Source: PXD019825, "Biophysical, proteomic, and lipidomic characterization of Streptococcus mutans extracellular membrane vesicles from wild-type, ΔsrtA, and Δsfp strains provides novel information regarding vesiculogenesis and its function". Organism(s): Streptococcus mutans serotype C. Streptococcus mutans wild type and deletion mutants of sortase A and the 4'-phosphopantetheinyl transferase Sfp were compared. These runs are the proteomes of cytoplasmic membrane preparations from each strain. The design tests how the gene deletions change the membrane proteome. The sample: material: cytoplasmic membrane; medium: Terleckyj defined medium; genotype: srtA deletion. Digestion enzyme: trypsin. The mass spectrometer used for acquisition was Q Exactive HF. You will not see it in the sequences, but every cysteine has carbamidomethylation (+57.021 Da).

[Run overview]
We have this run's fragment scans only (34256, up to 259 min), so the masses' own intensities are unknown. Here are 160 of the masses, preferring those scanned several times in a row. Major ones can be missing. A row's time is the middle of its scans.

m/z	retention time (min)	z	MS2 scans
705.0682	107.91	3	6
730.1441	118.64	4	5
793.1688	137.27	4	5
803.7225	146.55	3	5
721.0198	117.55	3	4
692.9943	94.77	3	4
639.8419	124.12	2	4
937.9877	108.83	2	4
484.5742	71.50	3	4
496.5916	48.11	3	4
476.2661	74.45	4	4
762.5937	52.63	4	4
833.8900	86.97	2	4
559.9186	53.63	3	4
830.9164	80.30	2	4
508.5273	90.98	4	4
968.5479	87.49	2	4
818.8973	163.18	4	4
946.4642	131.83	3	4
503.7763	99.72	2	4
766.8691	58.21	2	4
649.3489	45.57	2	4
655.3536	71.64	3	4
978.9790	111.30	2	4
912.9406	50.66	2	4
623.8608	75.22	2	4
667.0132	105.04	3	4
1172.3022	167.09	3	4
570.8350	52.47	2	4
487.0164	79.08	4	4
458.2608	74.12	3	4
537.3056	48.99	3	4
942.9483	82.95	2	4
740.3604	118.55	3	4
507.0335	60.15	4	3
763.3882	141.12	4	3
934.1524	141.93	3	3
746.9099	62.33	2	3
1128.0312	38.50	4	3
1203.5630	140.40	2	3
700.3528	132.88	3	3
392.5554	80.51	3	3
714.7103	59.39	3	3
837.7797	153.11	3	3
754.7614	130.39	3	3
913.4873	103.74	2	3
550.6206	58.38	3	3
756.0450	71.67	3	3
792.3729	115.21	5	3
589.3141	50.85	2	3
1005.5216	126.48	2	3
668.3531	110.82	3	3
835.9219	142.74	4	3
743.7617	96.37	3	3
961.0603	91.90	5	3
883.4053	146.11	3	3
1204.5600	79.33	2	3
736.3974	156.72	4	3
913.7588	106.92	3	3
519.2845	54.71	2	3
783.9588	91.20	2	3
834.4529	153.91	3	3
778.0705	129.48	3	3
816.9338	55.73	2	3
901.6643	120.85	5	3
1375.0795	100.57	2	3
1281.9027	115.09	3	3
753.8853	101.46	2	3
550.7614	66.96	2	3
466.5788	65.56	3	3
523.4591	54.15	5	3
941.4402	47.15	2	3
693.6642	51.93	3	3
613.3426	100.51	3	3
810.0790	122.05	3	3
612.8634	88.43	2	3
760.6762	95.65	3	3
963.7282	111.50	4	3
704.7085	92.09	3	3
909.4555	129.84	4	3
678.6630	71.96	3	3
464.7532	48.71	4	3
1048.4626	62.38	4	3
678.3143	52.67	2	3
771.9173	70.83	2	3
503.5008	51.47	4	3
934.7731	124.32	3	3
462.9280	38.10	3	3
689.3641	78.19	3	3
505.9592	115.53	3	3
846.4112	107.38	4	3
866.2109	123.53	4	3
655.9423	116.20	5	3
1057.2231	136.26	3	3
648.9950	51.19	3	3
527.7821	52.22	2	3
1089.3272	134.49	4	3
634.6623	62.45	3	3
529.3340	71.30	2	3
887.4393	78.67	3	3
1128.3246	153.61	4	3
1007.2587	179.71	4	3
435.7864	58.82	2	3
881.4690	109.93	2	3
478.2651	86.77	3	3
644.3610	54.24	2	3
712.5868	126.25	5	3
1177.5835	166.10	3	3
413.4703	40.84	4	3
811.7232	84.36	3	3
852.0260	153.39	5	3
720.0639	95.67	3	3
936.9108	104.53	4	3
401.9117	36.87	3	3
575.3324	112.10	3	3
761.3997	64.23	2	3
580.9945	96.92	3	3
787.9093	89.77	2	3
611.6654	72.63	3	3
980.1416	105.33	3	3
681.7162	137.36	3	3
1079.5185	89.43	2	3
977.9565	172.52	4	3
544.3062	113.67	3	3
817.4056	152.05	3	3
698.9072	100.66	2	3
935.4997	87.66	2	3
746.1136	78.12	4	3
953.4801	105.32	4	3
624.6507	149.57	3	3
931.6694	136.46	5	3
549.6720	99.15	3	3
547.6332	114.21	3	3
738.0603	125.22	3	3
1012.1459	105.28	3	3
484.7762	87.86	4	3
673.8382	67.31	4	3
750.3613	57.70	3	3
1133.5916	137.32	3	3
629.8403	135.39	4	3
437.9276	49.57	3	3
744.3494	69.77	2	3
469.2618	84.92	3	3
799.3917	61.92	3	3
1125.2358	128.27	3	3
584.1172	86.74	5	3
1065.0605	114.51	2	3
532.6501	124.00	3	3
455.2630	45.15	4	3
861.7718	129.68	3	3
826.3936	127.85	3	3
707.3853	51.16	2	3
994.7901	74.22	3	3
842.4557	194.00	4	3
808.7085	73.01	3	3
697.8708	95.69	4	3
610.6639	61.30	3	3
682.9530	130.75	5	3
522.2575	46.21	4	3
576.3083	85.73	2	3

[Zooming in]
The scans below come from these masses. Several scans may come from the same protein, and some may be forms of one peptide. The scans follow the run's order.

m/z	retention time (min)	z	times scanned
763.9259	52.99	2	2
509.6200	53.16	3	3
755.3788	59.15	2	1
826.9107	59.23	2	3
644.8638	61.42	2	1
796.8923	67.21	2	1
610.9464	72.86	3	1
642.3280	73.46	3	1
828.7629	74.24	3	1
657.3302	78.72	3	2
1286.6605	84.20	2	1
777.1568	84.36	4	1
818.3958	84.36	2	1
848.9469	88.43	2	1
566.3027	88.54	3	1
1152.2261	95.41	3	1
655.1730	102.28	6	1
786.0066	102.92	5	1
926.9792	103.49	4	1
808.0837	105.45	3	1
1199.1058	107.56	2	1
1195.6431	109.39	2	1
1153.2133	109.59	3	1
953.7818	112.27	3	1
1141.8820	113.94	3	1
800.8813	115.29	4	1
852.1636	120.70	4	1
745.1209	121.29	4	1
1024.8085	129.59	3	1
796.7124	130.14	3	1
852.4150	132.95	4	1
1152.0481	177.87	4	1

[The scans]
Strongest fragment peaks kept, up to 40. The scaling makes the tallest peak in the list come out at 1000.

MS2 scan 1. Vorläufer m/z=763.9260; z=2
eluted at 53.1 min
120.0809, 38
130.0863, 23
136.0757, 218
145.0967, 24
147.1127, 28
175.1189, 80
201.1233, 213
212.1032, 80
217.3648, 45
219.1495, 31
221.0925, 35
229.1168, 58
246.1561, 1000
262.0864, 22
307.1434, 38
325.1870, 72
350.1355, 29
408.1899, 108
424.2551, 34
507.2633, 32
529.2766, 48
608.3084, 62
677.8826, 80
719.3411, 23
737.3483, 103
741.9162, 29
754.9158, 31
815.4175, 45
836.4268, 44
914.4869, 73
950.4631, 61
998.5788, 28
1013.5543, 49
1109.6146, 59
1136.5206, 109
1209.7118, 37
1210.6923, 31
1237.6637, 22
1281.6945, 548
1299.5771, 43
Rank 1: ATPNLVVFRPADAR
Certainty: 90%
Protein: Transketolase (tkt, Q8DW01)
Peak annotations: 120.08 imm. F; 145.10 a(2)+; 175.12 y(1)+; 212.10 internal PN; 246.16 y(2)+; 325.19 internal PNL; 424.26 internal PNLV; 529.28 y(5)+; 677.88 y(12)++; 754.92 precursor-H2O++; 815.42 y(7)-NH3+; 914.49 y(8)-NH3+; 998.58 b(9)+; 1013.55 y(9)-NH3+; 1281.69 b(12)+

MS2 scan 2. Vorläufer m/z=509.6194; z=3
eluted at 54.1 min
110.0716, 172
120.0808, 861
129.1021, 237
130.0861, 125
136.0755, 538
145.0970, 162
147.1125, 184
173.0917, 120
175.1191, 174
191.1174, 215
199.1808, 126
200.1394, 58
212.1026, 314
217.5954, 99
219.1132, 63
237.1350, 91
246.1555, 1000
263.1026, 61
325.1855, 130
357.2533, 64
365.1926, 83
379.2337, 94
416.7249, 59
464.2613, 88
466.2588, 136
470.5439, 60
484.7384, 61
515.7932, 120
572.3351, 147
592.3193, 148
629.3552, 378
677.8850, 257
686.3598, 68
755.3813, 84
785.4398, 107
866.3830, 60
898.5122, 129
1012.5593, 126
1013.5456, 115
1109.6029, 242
Same neutral mass as scan 1, at another charge. The peaks in common include scan 1's y(1)+, y(2)+ and y(12)++.
Rank 1: ATPNLVVFRPADAR
Certainty: 99%
Protein: Transketolase (tkt, Q8DW01)
Peak annotations: 120.08 imm. F; 145.10 a(2)+; 173.09 b(2)+; 175.12 y(1)+; 212.10 internal PN; 246.16 y(2)+; 325.19 internal PNL; 416.72 y(7)++; 466.26 y(8)++; 515.79 y(9)++; 572.34 y(10)++; 629.36 y(11)++; 677.89 y(12)++; 1012.56 y(9)-H2O+; 1013.55 y(9)-NH3+

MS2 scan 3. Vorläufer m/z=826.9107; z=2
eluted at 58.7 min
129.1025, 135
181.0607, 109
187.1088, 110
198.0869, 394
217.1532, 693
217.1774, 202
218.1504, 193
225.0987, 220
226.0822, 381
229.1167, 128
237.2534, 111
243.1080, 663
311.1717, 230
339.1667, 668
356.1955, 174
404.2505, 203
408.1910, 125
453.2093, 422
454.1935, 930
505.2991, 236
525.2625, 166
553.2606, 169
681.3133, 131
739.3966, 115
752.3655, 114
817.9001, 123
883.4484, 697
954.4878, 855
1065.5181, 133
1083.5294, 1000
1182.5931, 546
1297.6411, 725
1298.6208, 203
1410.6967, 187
Rank 1: QNLDVEAGSSFTSVAK
Certainty: 99%
Protein: Transketolase (tkt, Q8DW01)
Peak annotations: 129.10 y(1)-H2O+; 187.11 internal SV; 218.15 y(2)+; 225.10 b(2)-H2O+; 226.08 b(2)-NH3+; 229.12 internal LD; 243.11 b(2)+; 339.17 b(3)-NH3+; 356.20 b(3)+; 404.25 y(4)+; 453.21 b(4)-H2O+; 454.19 b(4)-NH3+; 505.30 y(5)+; 553.26 b(5)-NH3+; 681.31 b(6)-H2O+; 739.40 y(7)+; 752.37 b(7)-H2O+; 817.90 precursor-H2O++; 883.45 y(9)+; 954.49 y(10)+; 1065.52 y(11)-H2O+; 1083.53 y(11)+; 1182.59 y(12)+; 1297.64 y(13)+; 1410.70 y(14)+

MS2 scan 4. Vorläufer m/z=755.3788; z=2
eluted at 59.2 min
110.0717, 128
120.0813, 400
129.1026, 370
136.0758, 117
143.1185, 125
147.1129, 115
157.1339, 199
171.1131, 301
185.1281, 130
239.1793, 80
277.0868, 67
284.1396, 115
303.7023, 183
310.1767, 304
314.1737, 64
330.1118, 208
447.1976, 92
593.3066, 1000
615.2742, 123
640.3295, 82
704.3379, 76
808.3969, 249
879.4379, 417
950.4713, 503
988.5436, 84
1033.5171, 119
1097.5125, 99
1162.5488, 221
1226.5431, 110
Rank 1: VAIEM[Oxidation]AASQPWYK
Certainty: 90%
Protein: Transketolase (tkt, Q8DW01)
Peak annotations: 129.10 y(1)-H2O+; 136.08 imm. Y; 143.12 a(2)+; 147.11 y(1)+; 157.13 internal AI-CO; 171.11 b(2)+; 185.13 internal AI; 277.09 internal EM[Oxidation]; 284.14 internal PW; 310.18 y(2)+; 314.17 internal AIE; 593.31 y(4)+; 704.34 y(5)-NH3+; 808.40 y(6)+; 879.44 y(7)+; 950.47 y(8)+; 1033.52 y(9)-CH4SO+; 1097.51 y(9)+; 1162.55 y(10)-CH4SO+; 1226.54 y(10)+

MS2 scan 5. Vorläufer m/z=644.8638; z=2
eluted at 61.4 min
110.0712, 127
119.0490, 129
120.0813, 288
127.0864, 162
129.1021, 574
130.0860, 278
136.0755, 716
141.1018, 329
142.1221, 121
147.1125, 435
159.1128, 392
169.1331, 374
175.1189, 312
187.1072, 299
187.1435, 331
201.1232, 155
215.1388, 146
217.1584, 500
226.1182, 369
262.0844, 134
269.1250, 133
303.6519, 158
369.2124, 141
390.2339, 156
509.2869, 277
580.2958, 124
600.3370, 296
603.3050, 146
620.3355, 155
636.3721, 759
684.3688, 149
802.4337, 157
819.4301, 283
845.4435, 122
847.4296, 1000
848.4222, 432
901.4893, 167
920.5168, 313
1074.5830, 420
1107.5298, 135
Rank 1: ITGPGNIFVATAK
Certainty: 99%
Protein: Histidinol dehydrogenase (hisD, Q8DTQ7)
Peak annotations: 120.08 imm. F; 129.10 y(1)-H2O+; 130.09 y(1)-NH3+; 147.11 y(1)+; 187.14 a(2)+; 201.12 y(2)-NH3+; 215.14 b(2)+; 269.13 internal PGN; 369.21 b(4)+; 390.23 y(4)+; 509.29 y(10)++; 636.37 y(6)+; 920.52 y(9)+; 1074.58 y(11)+

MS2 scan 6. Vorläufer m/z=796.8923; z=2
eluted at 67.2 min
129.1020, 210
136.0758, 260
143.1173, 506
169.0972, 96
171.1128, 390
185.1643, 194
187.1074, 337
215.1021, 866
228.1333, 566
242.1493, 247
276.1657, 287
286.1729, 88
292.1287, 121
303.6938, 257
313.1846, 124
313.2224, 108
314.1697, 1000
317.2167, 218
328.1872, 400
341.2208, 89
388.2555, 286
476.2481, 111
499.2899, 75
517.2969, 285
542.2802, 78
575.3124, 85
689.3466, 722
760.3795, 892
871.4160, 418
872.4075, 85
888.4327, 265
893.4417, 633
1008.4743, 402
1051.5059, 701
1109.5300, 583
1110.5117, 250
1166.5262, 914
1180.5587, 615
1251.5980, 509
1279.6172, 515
Rank 1: VDVLDYQAGDEAGIK
Certainty: 99%
Protein: Peptide chain release factor 2 (prfB, A0AAX1K595)
Peak annotations: 129.10 y(1)-H2O+; 136.08 imm. Y; 187.11 a(2)+; 215.10 b(2)+; 242.15 internal AGI; 286.17 a(3)+; 292.13 internal YQ; 314.17 b(3)+; 317.22 y(3)+; 328.19 internal DVL; 388.26 y(4)+; 499.29 y(5)-H2O+; 517.30 y(5)+; 542.28 b(5)+; 689.35 y(7)+; 760.38 y(8)+; 871.42 y(9)-NH3+; 888.43 y(9)+; 1051.51 y(10)+; 1166.53 y(11)+; 1279.62 y(12)+
Likely co-fragmented peptide: AVGLAATDGFNVAETR, 2+, precursor 796.41. Ions: 171.11 b(2)+; 228.13 b(3)+; 276.17 y(2)+; 476.25 y(4)+; 575.31 y(5)+; 893.44 y(8)+; 1008.47 y(9)+; 1180.56 y(11)+; 1251.60 y(12)+

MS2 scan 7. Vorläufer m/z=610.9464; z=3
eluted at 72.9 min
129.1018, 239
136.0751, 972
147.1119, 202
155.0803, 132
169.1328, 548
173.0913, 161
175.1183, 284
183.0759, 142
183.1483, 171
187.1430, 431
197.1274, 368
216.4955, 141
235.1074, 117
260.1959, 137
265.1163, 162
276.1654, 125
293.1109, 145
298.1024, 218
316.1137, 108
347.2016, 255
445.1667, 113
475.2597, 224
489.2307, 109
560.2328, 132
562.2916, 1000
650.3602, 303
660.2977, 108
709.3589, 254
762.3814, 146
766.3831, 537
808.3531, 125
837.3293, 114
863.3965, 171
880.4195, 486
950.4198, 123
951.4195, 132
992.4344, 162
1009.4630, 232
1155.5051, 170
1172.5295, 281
Rank 1: EADFPVYENGFSQATR
Certainty: 99%
Protein: Transketolase (tkt, Q8DW01)
Peak annotations: 136.08 imm. Y; 169.13 internal PV-CO; 173.09 a(2)+; 175.12 y(1)+; 183.08 b(2)-H2O+; 197.13 internal PV; 235.11 internal FS; 265.12 internal YE-CO; 276.17 y(2)+; 293.11 internal YE; 298.10 b(3)-H2O+; 316.11 b(3)+; 347.20 y(3)+; 445.17 b(4)-H2O+; 475.26 y(4)+; 489.23 internal PVYE; 560.23 b(5)+; 562.29 y(5)+; 660.30 internal PVYENG; 709.36 y(6)+; 766.38 y(7)+; 863.40 y(8)-NH3+; 880.42 y(8)+; 992.43 y(9)-NH3+; 1009.46 y(9)+; 1155.51 y(10)-NH3+; 1172.53 y(10)+

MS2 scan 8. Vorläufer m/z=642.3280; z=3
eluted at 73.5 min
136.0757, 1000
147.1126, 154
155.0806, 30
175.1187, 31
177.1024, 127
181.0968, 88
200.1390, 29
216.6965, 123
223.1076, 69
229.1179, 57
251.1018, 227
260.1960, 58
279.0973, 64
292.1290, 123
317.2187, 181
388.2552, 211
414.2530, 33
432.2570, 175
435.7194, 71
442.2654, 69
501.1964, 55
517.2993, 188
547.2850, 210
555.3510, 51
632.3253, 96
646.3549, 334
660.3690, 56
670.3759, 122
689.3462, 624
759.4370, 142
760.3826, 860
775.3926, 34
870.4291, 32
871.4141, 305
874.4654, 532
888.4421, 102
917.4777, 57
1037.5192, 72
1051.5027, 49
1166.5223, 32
Relative to scan 6, the neutral mass is about 332.19 Da heavier. Recurring here: that scan's y(3)+, y(4)+, y(5)+, y(7)+, y(8)+, y(9)+, y(10)+ and y(11)+. Shifted by that mass: scan 6's b(2)+ to 547.29 (b(5)+ here), b(3)+ to 646.35 (b(6)+ here), b(5)+ to 874.47 (b(8)+ here).
Rank 1: GFKVDVLDYQAGDEAGIK
Certainty: 99%
Protein: Peptide chain release factor 2 (prfB, A0AAX1K595)
Peak annotations: 136.08 imm. Y; 147.11 y(1)+; 177.10 a(2)+; 229.12 internal LD; 251.10 internal DY-CO; 260.20 y(2)+; 279.10 internal DY; 292.13 internal YQ; 317.22 y(3)+; 388.26 y(4)+; 414.25 b(4)-H2O+; 432.26 b(4)+; 435.72 y(9)-H2O++; 442.27 internal KVDV; 517.30 y(5)+; 547.29 b(5)+; 632.33 y(6)+; 646.35 b(6)+; 689.35 y(7)+; 759.44 b(7)+; 760.38 y(8)+; 870.43 y(9)-H2O+; 871.41 y(9)-NH3+; 874.47 b(8)+; 888.44 y(9)+; 1037.52 b(9)+; 1051.50 y(10)+; 1166.52 y(11)+

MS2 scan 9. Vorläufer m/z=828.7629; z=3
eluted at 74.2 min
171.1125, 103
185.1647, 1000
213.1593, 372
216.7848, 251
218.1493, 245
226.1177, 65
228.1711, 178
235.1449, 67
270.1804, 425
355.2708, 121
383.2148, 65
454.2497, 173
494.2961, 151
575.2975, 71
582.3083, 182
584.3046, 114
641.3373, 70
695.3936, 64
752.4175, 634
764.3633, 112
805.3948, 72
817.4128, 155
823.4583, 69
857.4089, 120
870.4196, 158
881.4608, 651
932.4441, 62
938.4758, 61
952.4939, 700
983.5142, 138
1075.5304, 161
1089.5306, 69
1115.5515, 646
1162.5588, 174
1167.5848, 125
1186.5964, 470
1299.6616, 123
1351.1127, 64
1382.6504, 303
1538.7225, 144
Rank 1: AAVNAAEKDITTLAYAEGLQAHAR
Certainty: 99%
Protein: Histidinol dehydrogenase (hisD, Q8DTQ7)
Peak annotations: 171.11 internal AV; 383.21 y(3)+; 454.25 y(4)+; 582.31 y(5)+; 584.30 b(12)-H2O++; 641.34 b(13)-NH3++; 695.39 y(6)+; 752.42 y(7)+; 870.42 b(9)+; 881.46 y(8)+; 952.49 y(9)+; 983.51 b(10)+; 1115.55 y(10)+; 1167.58 b(12)-H2O+; 1186.60 y(11)+; 1299.66 y(12)+
Likely co-fragmented peptide: IVGIVKPQEGTTSESSSAGVGYSHDLTDYLAK, 4+, precursor 828.17. Ions: 213.16 b(2)+; 218.15 y(2)+; 270.18 b(3)+; 494.30 y(4)+; 823.46 y(7)+; 938.48 y(8)+; 1382.65 y(12)+

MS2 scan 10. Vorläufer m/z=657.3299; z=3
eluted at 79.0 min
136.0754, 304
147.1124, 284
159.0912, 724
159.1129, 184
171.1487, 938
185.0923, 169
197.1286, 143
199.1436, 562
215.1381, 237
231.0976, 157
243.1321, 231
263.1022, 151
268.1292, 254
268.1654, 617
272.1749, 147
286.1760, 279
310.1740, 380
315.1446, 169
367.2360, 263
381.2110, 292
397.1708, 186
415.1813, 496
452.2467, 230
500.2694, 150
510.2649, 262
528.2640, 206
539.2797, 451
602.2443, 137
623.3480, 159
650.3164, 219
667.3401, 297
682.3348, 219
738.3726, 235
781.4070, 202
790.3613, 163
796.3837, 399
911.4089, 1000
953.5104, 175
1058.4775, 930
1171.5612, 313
Rank 1: VVSVPSTELFDEQSAAYK
Certainty: 99%
Protein: Transketolase (tkt, Q8DW01)
Peak annotations: 136.08 imm. Y; 147.11 y(1)+; 171.15 a(2)+; 185.09 internal PS; 197.13 internal VP; 199.14 b(2)+; 215.14 internal EL-CO; 231.10 internal TE; 243.13 internal EL; 263.10 internal FD; 268.17 b(3)-H2O+; 286.18 b(3)+; 310.17 y(2)+; 367.24 b(4)-H2O+; 381.21 y(3)+; 415.18 internal PSTE; 452.25 y(4)+; 528.26 internal PSTEL; 539.28 y(5)+; 650.32 y(6)-NH3+; 667.34 y(6)+; 781.41 b(8)-H2O+; 796.38 y(7)+; 911.41 y(8)+; 1058.48 y(9)+; 1171.56 y(10)+

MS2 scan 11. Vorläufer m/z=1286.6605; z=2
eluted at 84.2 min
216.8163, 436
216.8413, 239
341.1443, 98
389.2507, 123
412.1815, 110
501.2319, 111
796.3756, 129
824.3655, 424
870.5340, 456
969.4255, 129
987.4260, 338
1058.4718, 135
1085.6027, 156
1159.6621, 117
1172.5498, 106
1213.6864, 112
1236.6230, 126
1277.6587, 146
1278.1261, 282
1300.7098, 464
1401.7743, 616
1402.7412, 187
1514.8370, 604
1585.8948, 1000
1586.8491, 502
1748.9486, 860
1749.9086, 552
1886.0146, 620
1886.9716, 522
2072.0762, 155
Rank 1: ETQAAWHYALTSQNTPTALVLTR
Certainty: 90%
Protein: Transketolase (tkt, Q8DW01)
Peak annotations: 341.14 b(3)-H2O+; 389.25 y(3)+; 412.18 b(4)-H2O+; 501.23 b(5)+; 796.38 a(7)+; 824.37 b(7)+; 870.53 y(8)+; 969.43 b(8)-H2O+; 987.43 b(8)+; 1058.47 b(9)+; 1213.69 y(11)+; 1277.66 precursor-H2O++; 1278.13 precursor-NH3++; 1300.71 y(12)+; 1401.77 y(13)+; 1514.84 y(14)+; 1585.89 y(15)+; 1748.95 y(16)+; 1886.01 y(17)+; 2072.08 y(18)+

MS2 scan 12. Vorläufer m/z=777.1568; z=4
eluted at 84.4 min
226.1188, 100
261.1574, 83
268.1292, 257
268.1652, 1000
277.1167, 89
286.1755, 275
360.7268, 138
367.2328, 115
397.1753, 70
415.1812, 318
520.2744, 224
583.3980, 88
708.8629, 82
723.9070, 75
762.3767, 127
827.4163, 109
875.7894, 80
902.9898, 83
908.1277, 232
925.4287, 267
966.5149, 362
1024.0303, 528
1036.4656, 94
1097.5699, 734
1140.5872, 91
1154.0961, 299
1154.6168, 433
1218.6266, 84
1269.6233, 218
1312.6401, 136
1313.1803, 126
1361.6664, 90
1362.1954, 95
Rank 1: VVSVPSTELFDEQSAAYKEAILPNSVRR
Certainty: 60%
Also possible: anything else (40%)
Protein: Transketolase (tkt, Q8DW01), if the peptide is right
Peak annotations: 261.16 internal LF; 268.17 b(3)-H2O+; 286.18 b(3)+; 367.23 b(4)-H2O+; 415.18 internal PSTE; 966.51 y(17)++; 1024.03 y(18)++; 1097.57 y(19)++; 1154.10 y(20)++; 1218.63 y(21)++

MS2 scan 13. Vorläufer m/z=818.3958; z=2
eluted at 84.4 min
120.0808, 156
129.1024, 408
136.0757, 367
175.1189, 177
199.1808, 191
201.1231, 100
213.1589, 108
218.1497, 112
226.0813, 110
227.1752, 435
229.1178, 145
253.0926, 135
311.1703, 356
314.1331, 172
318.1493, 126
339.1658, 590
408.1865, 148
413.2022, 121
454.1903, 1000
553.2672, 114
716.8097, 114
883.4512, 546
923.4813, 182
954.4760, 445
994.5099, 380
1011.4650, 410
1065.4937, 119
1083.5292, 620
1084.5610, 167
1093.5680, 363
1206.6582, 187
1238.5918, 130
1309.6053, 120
Relative to scan 3, this peptide measures about 17.03 Da lighter. The peaks in common include scan 3's y(2)+, y(9)+ and y(11)+. Shifted by that mass: that scan's b(2)+ to 226.08, b(3)+ to 339.17.
Rank 1: [Gln->pyro-Glu]-QNLDVEAGSSFTSVAK
Certainty: 90%
Protein: Transketolase (tkt, Q8DW01)
Peak annotations: 120.08 imm. F; 129.10 y(1)-H2O+; 201.12 y(2)-NH3+; 218.15 y(2)+; 226.08 b(2)+; 229.12 internal LD; 311.17 a(3)+; 339.17 b(3)+; 454.19 b(4)+; 553.27 b(5)+; 883.45 y(9)+; 1083.53 y(11)+

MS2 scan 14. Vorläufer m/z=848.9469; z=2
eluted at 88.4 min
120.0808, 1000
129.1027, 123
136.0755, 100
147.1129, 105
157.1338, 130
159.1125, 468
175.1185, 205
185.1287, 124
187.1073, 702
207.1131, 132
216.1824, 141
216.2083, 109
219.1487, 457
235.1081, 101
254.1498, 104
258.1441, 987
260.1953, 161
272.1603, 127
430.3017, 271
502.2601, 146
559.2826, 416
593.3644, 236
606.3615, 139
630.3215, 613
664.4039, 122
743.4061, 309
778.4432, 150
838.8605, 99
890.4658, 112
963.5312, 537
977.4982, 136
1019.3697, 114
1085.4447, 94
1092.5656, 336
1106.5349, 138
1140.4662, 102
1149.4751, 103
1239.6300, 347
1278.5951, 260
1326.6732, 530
Rank 1: SVALSFEGQNAYGLLK
Certainty: 99%
Protein: a variant or close relative of Peptide chain release factor 2 (prfB, A0AAX1K595)
Peak annotations: 120.08 imm. F; 129.10 y(1)-H2O+; 136.08 imm. Y; 147.11 y(1)+; 157.13 internal AL-CO; 159.11 a(2)+; 185.13 internal AL; 187.11 b(2)+; 207.11 internal SF-CO; 235.11 internal SF; 254.15 internal ALS-H2O; 258.14 b(3)+; 260.20 y(2)+; 272.16 internal ALS; 430.30 y(4)+; 593.36 y(5)+; 664.40 y(6)+; 778.44 y(7)+; 963.53 y(9)+; 1092.57 y(10)+; 1239.63 y(11)+; 1326.67 y(12)+

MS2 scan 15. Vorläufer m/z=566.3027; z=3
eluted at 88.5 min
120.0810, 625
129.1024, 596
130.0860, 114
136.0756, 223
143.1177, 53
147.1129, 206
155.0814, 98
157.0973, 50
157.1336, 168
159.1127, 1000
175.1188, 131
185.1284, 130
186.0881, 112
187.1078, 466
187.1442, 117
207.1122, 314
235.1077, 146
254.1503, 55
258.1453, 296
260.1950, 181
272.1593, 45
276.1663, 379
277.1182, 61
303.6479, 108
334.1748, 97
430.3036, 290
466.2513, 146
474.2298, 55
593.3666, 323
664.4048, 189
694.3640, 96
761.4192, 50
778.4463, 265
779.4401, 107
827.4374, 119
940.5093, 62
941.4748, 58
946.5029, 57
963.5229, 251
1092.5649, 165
Same neutral mass as scan 14, at another charge and at about the same time. The peaks in common include scan 14's y(1)+, y(2)+, y(4)+, y(5)+, y(6)+, y(7)+, y(9)+ and y(10)+.
Rank 1: SVALSFEGQNAYGLLK
Certainty: 99%
Protein: a variant or close relative of Peptide chain release factor 2 (prfB, A0AAX1K595)
Peak annotations: 120.08 imm. F; 129.10 y(1)-H2O+; 130.09 y(1)-NH3+; 136.08 imm. Y; 147.11 y(1)+; 157.13 internal AL-CO; 159.11 a(2)+; 185.13 internal AL; 186.09 internal GQ; 187.11 b(2)+; 187.14 y(3)++; 207.11 internal SF-CO; 235.11 internal SF; 254.15 internal ALS-H2O; 258.15 b(3)+; 260.20 y(2)+; 272.16 internal ALS; 277.12 internal FE; 334.17 internal YGL; 430.30 y(4)+; 593.37 y(5)+; 664.40 y(6)+; 761.42 y(7)-NH3+; 778.45 y(7)+; 946.50 y(9)-NH3+; 963.52 y(9)+; 1092.56 y(10)+

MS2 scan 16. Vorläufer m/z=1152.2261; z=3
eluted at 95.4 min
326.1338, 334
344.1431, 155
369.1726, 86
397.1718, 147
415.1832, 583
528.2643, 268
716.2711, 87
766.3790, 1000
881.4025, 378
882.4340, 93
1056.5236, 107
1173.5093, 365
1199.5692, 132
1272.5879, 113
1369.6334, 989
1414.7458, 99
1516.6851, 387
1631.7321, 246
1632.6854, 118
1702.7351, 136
Rank 1: EVDAIIDGKDPVEIKEADFPVYEN[Deamidated]GFSQATR as its M+1 isotope
Certainty: 90%
Protein: Transketolase (tkt, Q8DW01)
Peak annotations: 326.13 b(3)-H2O+; 344.14 b(3)+; 397.17 b(4)-H2O+; 415.18 b(4)+; 528.26 b(5)+; 766.38 y(7)+; 881.40 y(8)+; 1056.52 b(10)+; 1173.51 y(10)+; 1199.57 y(21)++; 1272.59 y(11)+; 1369.63 y(12)+; 1516.69 y(13)+; 1631.73 y(14)+; 1702.74 y(15)+

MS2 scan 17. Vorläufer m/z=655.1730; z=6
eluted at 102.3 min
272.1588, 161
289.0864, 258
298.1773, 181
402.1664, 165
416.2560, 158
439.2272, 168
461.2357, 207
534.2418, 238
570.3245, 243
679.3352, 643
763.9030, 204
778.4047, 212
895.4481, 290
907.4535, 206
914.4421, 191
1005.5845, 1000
Rank 1: LSALQGVPVTYVFTHDSIAVGEDGPTHEPIEHLAGLR
Certainty: 60%
Also possible: anything else (40%)
Protein: Transketolase (tkt, Q8DW01), if the peptide is right
Peak annotations: 272.16 b(3)+; 416.26 y(4)+; 461.24 internal PVTY; 570.32 b(6)+; 763.90 y(14)++; 778.40 y(7)-NH3+; 914.44 y(17)++; 1005.58 y(9)+

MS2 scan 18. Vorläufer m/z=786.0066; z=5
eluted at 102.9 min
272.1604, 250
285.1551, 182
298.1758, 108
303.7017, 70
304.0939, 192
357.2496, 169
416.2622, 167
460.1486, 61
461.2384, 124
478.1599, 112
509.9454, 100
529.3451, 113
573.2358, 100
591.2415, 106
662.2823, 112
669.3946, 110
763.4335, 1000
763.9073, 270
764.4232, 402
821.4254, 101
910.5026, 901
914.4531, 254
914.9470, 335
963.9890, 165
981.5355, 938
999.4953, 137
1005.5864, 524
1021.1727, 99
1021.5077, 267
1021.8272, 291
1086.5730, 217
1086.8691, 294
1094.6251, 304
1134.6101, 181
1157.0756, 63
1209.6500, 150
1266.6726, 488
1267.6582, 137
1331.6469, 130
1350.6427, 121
Rank 1: LSALQGVPVTYVFTHDSIAVGEDGPTHEPIEHLAGLR
Certainty: 90%
Protein: Transketolase (tkt, Q8DW01)
Peak annotations: 272.16 b(3)+; 285.16 internal QGV; 298.18 internal PVT; 416.26 y(4)+; 461.24 internal PVTY; 529.35 y(5)+; 669.39 b(7)+; 763.91 y(14)++; 821.43 y(15)++; 914.45 y(17)++; 914.95 y(17)++ 13C; 963.99 y(18)++; 999.50 y(19)++; 1005.59 y(9)+; 1021.17 y(28)+++; 1021.51 y(28)+++ 13C; 1157.08 y(22)++
Likely co-fragmented peptide: SSMGDLAFPTFSLAK, 2+, precursor 786.39. Ions: 478.16 b(5)+; 591.24 b(6)+; 662.28 b(7)+; 763.43 y(7)+; 910.50 y(8)+; 981.54 y(9)+; 1094.63 y(10)+; 1209.65 y(11)+; 1266.67 y(12)+

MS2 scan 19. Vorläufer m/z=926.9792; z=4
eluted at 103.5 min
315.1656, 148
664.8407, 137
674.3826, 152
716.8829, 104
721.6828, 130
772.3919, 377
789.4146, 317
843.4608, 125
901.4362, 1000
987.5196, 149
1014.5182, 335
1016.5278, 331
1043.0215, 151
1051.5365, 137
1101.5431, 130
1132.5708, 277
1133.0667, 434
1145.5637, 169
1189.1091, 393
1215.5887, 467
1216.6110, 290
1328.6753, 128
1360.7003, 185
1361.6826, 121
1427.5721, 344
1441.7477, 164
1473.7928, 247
Rank 1: RLTGTNEEISNILYQEQLELSKENLDVEATVR
Certainty: 90%
Protein: a variant or close relative of Histidinol dehydrogenase (hisD, Q8DTQ7)
Peak annotations: 315.17 internal ISN; 664.84 b(12)++; 674.38 y(6)+; 772.39 b(7)+; 789.41 y(7)+; 901.44 b(8)+; 1014.52 b(9)+; 1016.53 y(9)+; 1043.02 b(18)-H2O++; 1101.54 b(10)+; 1132.57 y(19)++; 1133.07 y(19)++ 13C; 1145.56 y(10)+; 1189.11 y(20)++; 1215.59 b(11)+; 1216.61 b(21)++; 1328.68 b(12)+; 1360.70 y(12)+; 1441.75 b(13)+; 1473.79 y(13)+

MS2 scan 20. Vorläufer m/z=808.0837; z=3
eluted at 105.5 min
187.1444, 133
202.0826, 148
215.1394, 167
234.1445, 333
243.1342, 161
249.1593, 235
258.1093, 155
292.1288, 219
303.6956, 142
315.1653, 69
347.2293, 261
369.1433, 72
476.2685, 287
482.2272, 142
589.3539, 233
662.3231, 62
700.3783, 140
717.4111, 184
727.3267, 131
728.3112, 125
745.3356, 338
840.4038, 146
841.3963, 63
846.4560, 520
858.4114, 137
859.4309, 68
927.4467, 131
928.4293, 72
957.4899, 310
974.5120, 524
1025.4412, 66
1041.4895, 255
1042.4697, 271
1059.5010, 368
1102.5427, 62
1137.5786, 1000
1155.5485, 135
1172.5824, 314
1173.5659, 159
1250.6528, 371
Rank 1: LTGTNEEISNILYQEQLELSK
Certainty: 99%
Protein: a variant or close relative of Histidinol dehydrogenase (hisD, Q8DTQ7)
Peak annotations: 187.14 a(2)+; 202.08 internal SN; 215.14 b(2)+; 234.14 y(2)+; 243.13 internal EI; 258.11 internal QE; 292.13 internal YQ; 315.17 internal ISN; 347.23 y(3)+; 476.27 y(4)+; 589.35 y(5)+; 700.38 y(6)-NH3+; 717.41 y(6)+; 727.33 b(7)-H2O+; 728.31 b(7)-NH3+; 745.34 b(7)+; 840.40 b(8)-H2O+; 841.40 b(8)-NH3+; 846.46 y(7)+; 858.41 b(8)+; 927.45 b(9)-H2O+; 928.43 b(9)-NH3+; 957.49 y(8)-NH3+; 974.51 y(8)+; 1041.49 b(10)-H2O+; 1042.47 b(10)-NH3+; 1059.50 b(10)+; 1137.58 y(9)+; 1155.55 b(11)-NH3+; 1172.58 b(11)+; 1250.65 y(10)+

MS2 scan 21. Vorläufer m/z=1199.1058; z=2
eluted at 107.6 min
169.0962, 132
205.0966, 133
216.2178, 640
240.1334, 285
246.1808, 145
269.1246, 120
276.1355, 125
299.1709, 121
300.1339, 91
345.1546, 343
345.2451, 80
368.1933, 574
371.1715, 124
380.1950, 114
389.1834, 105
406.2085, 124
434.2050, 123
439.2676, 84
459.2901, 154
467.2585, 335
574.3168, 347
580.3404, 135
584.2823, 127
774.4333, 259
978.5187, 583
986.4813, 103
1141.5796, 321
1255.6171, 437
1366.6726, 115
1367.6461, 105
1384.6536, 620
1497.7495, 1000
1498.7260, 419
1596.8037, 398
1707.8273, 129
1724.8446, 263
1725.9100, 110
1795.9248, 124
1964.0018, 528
Rank 1: FGASAPAAQVIENYGFTVDNVVK
Certainty: 99%
Protein: Transketolase (tkt, Q8DW01)
Peak annotations: 169.10 internal AP; 205.10 b(2)+; 240.13 internal APA; 246.18 y(2)+; 276.14 b(3)+; 299.17 internal AQV; 345.15 b(4)-H2O+; 345.25 y(3)+; 368.19 internal PAAQ; 406.21 a(5)+; 434.21 b(5)+; 459.29 y(4)+; 467.26 internal PAAQV; 574.32 y(5)+; 580.34 internal PAAQVI; 584.28 b(7)-H2O+; 774.43 y(7)+; 978.52 y(9)+; 1141.58 y(10)+; 1255.62 y(11)+; 1366.67 y(12)-H2O+; 1367.65 y(12)-NH3+; 1384.65 y(12)+; 1497.75 y(13)+; 1596.80 y(14)+; 1707.83 b(17)-NH3+; 1724.84 b(17)+; 1795.92 y(16)+; 1964.00 y(18)+

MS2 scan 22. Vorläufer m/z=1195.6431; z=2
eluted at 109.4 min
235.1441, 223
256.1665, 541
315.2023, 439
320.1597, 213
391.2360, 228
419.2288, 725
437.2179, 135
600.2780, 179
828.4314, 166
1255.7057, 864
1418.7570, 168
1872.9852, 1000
Rank 1: VGVYVPGGTAAYPSSVLMNVIPAK
Certainty: 90%
Protein: Histidinol dehydrogenase (hisD, Q8DTQ7)
Peak annotations: 256.17 b(3)+; 315.20 y(3)+; 320.16 internal GVY; 391.24 a(4)+; 419.23 b(4)+; 1255.71 y(12)+; 1418.76 y(13)+; 1872.99 y(19)+

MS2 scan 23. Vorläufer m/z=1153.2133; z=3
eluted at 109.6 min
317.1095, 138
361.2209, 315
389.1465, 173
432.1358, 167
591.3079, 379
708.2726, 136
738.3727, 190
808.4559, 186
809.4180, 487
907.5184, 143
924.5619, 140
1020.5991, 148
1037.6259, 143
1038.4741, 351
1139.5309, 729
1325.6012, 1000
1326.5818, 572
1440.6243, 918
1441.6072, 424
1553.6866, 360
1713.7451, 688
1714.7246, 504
Rank 1: QNLDKLIVLYDSNDICLDGETNDAFTESVR
Certainty: 90%
Protein: Transketolase (tkt, Q8DW01)
Peak annotations: 317.11 internal DSN; 361.22 y(3)+; 389.15 internal DIC; 432.14 internal DSND; 591.31 y(5)+; 738.37 y(6)+; 808.46 b(7)-NH3+; 809.42 y(7)+; 907.52 b(8)-NH3+; 924.56 b(8)+; 1020.60 b(9)-NH3+; 1037.63 b(9)+; 1038.47 y(9)+; 1139.53 y(10)+; 1325.60 y(12)+; 1440.62 y(13)+; 1553.69 y(14)+; 1713.75 y(15)+

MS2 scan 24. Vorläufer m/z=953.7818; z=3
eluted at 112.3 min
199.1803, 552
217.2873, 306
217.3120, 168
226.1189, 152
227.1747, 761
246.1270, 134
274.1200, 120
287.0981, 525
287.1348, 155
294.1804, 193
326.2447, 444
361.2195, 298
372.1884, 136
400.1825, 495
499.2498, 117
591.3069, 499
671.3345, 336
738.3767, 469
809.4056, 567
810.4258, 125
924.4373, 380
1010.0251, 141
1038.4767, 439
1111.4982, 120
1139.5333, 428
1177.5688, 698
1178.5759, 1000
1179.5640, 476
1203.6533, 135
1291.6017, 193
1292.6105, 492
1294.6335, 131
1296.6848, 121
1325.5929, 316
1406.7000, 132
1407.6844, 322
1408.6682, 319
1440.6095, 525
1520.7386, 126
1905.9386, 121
Against scan 23, this peptide measures about 598.29 Da lighter. The peaks in common include scan 23's y(3)+, y(5)+, y(6)+, y(7)+, y(9)+, y(10)+, y(12)+ and y(13)+.
Rank 1: LIVLYDSNDICLDGETNDAFTESVR
Certainty: 90%
Protein: Transketolase (tkt, Q8DW01)
Peak annotations: 199.18 a(2)+; 227.17 b(2)+; 246.13 internal IC-CO; 274.12 internal IC; 326.24 b(3)+; 361.22 y(3)+; 591.31 y(5)+; 738.38 y(6)+; 809.41 y(7)+; 924.44 y(8)+; 1038.48 y(9)+; 1139.53 y(10)+; 1325.59 y(12)+; 1440.61 y(13)+

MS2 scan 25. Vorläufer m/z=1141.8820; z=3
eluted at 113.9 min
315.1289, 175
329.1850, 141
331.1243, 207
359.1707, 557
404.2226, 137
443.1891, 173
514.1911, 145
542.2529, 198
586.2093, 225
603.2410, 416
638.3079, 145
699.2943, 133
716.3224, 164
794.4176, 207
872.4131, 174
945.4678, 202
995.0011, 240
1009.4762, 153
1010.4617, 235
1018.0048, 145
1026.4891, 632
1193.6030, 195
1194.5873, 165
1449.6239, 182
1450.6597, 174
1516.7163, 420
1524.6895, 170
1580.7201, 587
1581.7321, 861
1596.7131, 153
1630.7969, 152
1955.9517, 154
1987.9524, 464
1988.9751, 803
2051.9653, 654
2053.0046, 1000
Rank 1: NSSQDAINAAADVLPNFLGGSADLAHSNM[Oxidation]TYIK as its M+2 isotope
Certainty: 80%
Also possible: NSSQDAIN[Deamidated]AAADVLPNFLGGSADLAHSNM[Oxidation]TYIK as its M+1 isotope (10%)
Either deamidation, or the instrument picked a heavier isotope.
Protein: Transketolase (tkt, Q8DW01)
Peak annotations, assuming the first: 315.13 internal QDA; 331.12 internal SQD; 359.17 internal PNF; 514.19 b(5)-H2O+; 586.21 b(6)-NH3+; 603.24 b(6)+; 699.29 b(7)-NH3+; 716.32 b(7)+; 872.41 y(7)+; 1009.48 y(8)+; 1026.49 y(19)++; 1193.60 y(10)+; 1450.66 b(15)-NH3+; 1580.72 y(15)+; 1581.73 b(16)+; 1955.95 b(20)+; 2051.97 y(19)+

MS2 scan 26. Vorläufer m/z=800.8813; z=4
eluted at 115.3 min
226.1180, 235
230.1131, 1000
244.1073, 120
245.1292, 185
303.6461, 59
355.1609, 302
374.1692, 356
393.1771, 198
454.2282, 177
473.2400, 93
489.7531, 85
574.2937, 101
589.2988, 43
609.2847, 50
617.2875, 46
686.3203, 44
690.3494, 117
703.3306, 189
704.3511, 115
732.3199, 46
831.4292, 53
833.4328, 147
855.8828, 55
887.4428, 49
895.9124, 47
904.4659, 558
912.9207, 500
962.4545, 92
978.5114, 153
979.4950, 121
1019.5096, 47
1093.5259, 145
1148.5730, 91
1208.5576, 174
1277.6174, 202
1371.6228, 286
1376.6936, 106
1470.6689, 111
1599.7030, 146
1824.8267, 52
Rank 1: KALNWGYAPFEVPQEVYDDFKENVADR
Certainty: 90%
Protein: Transketolase (tkt, Q8DW01)
Peak annotations: 226.12 internal PQ; 244.11 internal WG; 245.13 internal PF; 355.16 internal PQE; 374.17 internal PFE; 454.23 internal EVPQ; 473.24 internal PFEV; 489.75 y(8)++; 574.29 y(5)+; 617.29 internal PQEVY; 686.32 y(11)++; 703.33 y(6)+; 732.32 internal PQEVYD; 831.43 y(7)+; 833.43 b(7)+; 855.88 y(14)-NH3++; 887.44 b(8)-NH3+; 904.47 b(8)+; 912.92 y(15)++; 962.45 y(16)++; 978.51 y(8)+; 1093.53 y(9)+; 1148.57 b(10)+; 1208.56 y(10)+; 1277.62 b(11)+; 1371.62 y(11)+; 1376.69 b(12)+; 1470.67 y(12)+; 1599.70 y(13)+; 1824.83 y(15)+

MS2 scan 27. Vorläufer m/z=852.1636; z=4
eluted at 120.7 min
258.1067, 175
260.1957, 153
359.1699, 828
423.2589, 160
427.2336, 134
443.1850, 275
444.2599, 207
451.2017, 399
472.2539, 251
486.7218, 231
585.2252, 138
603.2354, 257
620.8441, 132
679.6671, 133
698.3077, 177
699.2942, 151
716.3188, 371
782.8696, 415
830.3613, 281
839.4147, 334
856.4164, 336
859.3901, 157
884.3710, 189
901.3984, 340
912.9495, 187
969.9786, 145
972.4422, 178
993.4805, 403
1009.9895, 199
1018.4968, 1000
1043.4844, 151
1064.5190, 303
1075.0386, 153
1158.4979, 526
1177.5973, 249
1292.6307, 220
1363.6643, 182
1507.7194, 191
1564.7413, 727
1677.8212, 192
Rank 1: NSSQDAINAAADVLPNFLGGSADLAHSNMTYIK
Certainty: 99%
Protein: Transketolase (tkt, Q8DW01)
Peak annotations: 258.11 internal AAD; 260.20 y(2)+; 359.17 internal PNF; 423.26 y(3)+; 472.25 internal LPNF; 585.23 b(6)-H2O+; 603.24 b(6)+; 698.31 b(7)-H2O+; 699.29 b(7)-NH3+; 716.32 b(7)+; 782.87 y(15)++; 830.36 b(8)+; 839.41 y(16)++; 856.42 y(7)+; 884.37 b(9)-NH3+; 901.40 b(9)+; 912.95 y(17)++; 969.98 y(18)++; 972.44 b(10)+; 993.48 y(8)+; 1009.99 y(19)-NH3++; 1018.50 y(19)++; 1064.52 y(9)+; 1075.04 y(20)++; 1158.50 b(12)+; 1177.60 y(10)+; 1292.63 y(11)+; 1363.66 y(12)+; 1507.72 y(14)+; 1564.74 y(15)+; 1677.82 y(16)+

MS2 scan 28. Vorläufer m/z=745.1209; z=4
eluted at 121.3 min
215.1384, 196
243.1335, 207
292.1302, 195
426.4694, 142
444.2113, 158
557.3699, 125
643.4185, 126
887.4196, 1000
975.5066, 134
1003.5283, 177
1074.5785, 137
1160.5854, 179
Rank 1: GAYVTYETDSDFNTILLASGSEVNLAVK
Certainty: 60%
Also possible: anything else (40%)
Protein: Transketolase (tkt, Q8DW01), if the peptide is right
Peak annotations: 292.13 b(3)+; 643.42 y(6)+; 1003.53 y(10)+; 1074.58 y(11)+

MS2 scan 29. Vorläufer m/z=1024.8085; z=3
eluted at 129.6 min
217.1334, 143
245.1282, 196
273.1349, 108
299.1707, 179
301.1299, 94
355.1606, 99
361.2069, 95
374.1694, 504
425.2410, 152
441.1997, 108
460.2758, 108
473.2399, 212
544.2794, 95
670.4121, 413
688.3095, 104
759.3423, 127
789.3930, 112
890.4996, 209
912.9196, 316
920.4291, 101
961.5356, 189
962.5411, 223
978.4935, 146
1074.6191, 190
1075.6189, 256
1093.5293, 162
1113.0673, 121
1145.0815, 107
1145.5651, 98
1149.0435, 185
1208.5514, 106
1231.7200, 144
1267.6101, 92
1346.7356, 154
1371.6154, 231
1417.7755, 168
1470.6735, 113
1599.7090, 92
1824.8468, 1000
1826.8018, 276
Against scan 26, the neutral mass is about 128.09 Da lighter. The peaks in common include scan 26's y(8)+, y(9)+, y(10)+, y(11)+, y(12)+, y(13)+, y(15)+ and y(15)++.
Rank 1: ALNWGYAPFEVPQEVYDDFKENVADR
Certainty: 90%
Protein: Transketolase (tkt, Q8DW01)
Peak annotations: 299.17 b(3)+; 355.16 internal PQE; 374.17 internal PFE; 473.24 internal PFEV; 688.31 b(6)-NH3+; 759.34 b(7)-NH3+; 912.92 y(15)++; 978.49 y(8)+; 1093.53 y(9)+; 1149.04 y(19)++; 1208.55 y(10)+; 1371.62 y(11)+; 1470.67 y(12)+; 1599.71 y(13)+; 1824.85 y(15)+

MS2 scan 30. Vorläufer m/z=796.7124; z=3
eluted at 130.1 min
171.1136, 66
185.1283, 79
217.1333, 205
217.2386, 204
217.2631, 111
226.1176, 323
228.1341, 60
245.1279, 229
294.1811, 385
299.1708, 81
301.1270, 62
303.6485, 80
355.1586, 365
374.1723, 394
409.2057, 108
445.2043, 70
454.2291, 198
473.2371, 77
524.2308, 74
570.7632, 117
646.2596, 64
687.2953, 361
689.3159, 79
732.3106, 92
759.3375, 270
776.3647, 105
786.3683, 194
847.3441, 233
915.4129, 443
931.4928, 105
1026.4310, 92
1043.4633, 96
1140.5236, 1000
Against scan 29, the neutral mass is about 684.29 Da lighter. Shared peaks include scan 29's b(3)+. Shifted by that mass, divided by the ion's charge: scan 29's y(12)+ to 786.37 (y(6)+ here), y(13)+ to 915.41 (y(7)+ here), y(15)++ to 570.76 (y(9)++ here).
Rank 1: ALNWGYAPFEVPQEVYDDFK
Certainty: 99%
Protein: Transketolase (tkt, Q8DW01)
Peak annotations: 185.13 b(2)+; 217.13 internal PF-CO; 226.12 internal PQ; 228.13 internal LN; 245.13 internal PF; 294.18 y(2)+; 299.17 b(3)+; 301.13 internal NW; 355.16 internal PQE; 374.17 internal PFE; 409.21 y(3)+; 445.20 internal APFE; 454.23 internal EVPQ; 473.24 internal PFEV; 524.23 y(4)+; 570.76 y(9)++; 687.30 y(5)+; 759.34 b(7)-NH3+; 776.36 b(7)+; 786.37 y(6)+; 915.41 y(7)+; 1026.43 y(8)-NH3+; 1043.46 y(8)+; 1140.52 y(9)+

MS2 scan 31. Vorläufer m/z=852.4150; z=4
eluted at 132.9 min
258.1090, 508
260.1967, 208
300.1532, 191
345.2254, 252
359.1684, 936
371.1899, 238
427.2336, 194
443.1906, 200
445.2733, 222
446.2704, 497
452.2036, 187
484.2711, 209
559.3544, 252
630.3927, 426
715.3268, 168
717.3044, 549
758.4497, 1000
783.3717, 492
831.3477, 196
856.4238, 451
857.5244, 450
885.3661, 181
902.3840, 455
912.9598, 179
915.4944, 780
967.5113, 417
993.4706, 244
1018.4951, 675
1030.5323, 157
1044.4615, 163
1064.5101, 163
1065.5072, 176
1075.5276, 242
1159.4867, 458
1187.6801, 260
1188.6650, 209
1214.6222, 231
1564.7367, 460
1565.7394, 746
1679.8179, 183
Compared with scan 27, this peptide measures about 1.01 Da heavier. Recurring here: that scan's y(2)+, y(7)+, y(8)+, y(9)+, y(15)+, y(17)++ and y(19)++. Moved by the same mass: that scan's b(8)+ to 831.35, b(9)+ to 902.38, b(12)+ to 1159.49.
Rank 1: N[Deamidated]SSQDAINAAADVLPNFLGGSADLAHSNMTYIK
Certainty: 65%
Also possible: NSSQ[Deamidated]DAINAAADVLPNFLGGSADLAHSNMTYIK (20%); anything else (15%)
Same sequence; the site is what is uncertain.
Protein: Transketolase (tkt, Q8DW01)
Peak annotations, assuming the first: 258.11 internal AAD; 260.20 y(2)+; 300.15 internal DAI; 359.17 internal PNF; 371.19 internal ADLA; 717.30 b(7)+; 831.35 b(8)+; 856.42 y(7)+; 885.37 b(9)-NH3+; 902.38 b(9)+; 912.96 y(17)++; 993.47 y(8)+; 1018.50 y(19)++; 1044.46 b(11)+; 1064.51 y(9)+; 1065.51 y(9)+ 13C; 1159.49 b(12)+; 1564.74 y(15)+; 1565.74 y(15)+ 13C

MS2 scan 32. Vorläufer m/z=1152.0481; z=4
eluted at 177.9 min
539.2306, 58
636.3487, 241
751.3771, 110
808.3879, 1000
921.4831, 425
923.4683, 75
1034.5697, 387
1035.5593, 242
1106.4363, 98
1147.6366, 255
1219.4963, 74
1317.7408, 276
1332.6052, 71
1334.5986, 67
Rank 1: no peptide assigned

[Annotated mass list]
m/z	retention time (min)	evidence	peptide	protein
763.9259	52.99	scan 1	ATPNLVVFRPADAR	tkt
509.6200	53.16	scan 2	ATPNLVVFRPADAR	tkt
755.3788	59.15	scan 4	VAIEM[Oxidation]AASQPWYK	tkt
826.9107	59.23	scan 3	QNLDVEAGSSFTSVAK	tkt
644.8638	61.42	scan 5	ITGPGNIFVATAK	hisD
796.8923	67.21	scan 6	VDVLDYQAGDEAGIK	prfB
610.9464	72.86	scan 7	EADFPVYENGFSQATR	tkt
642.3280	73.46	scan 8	GFKVDVLDYQAGDEAGIK	prfB
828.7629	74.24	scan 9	AAVNAAEKDITTLAYAEGLQAHAR	hisD
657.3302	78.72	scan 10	VVSVPSTELFDEQSAAYK	tkt
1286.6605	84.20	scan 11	ETQAAWHYALTSQNTPTALVLTR	tkt
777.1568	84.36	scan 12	VVSVPSTELFDEQSAAYKEAILPNSVRR (uncertain)	tkt, if the peptide is right
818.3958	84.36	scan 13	[Gln->pyro-Glu]-QNLDVEAGSSFTSVAK	tkt
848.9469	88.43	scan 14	SVALSFEGQNAYGLLK	a variant or close relative of prfB
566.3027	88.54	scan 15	SVALSFEGQNAYGLLK	a variant or close relative of prfB
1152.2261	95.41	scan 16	EVDAIIDGKDPVEIKEADFPVYEN[Deamidated]GFSQATR as its M+1 isotope	tkt
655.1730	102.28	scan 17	LSALQGVPVTYVFTHDSIAVGEDGPTHEPIEHLAGLR (uncertain)	tkt, if the peptide is right
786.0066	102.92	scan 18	LSALQGVPVTYVFTHDSIAVGEDGPTHEPIEHLAGLR	tkt
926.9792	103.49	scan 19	RLTGTNEEISNILYQEQLELSKENLDVEATVR	a variant or close relative of hisD
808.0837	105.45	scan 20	LTGTNEEISNILYQEQLELSK	a variant or close relative of hisD
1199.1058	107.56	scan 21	FGASAPAAQVIENYGFTVDNVVK	tkt
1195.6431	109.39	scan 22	VGVYVPGGTAAYPSSVLMNVIPAK	hisD
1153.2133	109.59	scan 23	QNLDKLIVLYDSNDICLDGETNDAFTESVR	tkt
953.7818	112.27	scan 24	LIVLYDSNDICLDGETNDAFTESVR	tkt
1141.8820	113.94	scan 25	NSSQDAINAAADVLPNFLGGSADLAHSNM[Oxidation]TYIK as its M+2 isotope (uncertain)	tkt
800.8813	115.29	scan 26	KALNWGYAPFEVPQEVYDDFKENVADR	tkt
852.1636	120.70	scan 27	NSSQDAINAAADVLPNFLGGSADLAHSNMTYIK	tkt
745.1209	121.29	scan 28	GAYVTYETDSDFNTILLASGSEVNLAVK (uncertain)	tkt, if the peptide is right
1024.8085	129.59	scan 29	ALNWGYAPFEVPQEVYDDFKENVADR	tkt
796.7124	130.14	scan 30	ALNWGYAPFEVPQEVYDDFK	tkt
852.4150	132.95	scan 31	N[Deamidated]SSQDAINAAADVLPNFLGGSADLAHSNMTYIK (site uncertain)	tkt
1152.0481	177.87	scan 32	no label	-

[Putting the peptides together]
- Scans 1, 2, 3, 4, 7, 10, 11, 13, 16, 18, 21, 23, 24, 25, 26, 27, 29, 30 and 31: 15 peptides of Transketolase (tkt, Q8DW01). These scans cover residues 172-201, 273-299, 324-387, 444-533, 575-592, 604-616 and 630-652 of its 658 residues. Scans 12, 17 and 28 may belong here too.
- Scans 5, 9, 19, 20 and 22: 5 peptides of Histidinol dehydrogenase (hisD, Q8DTQ7) or of its close relatives.
- Scans 6, 8, 14 and 15: 3 peptides of Peptide chain release factor 2 (prfB, A0AAX1K595) or of its close relatives.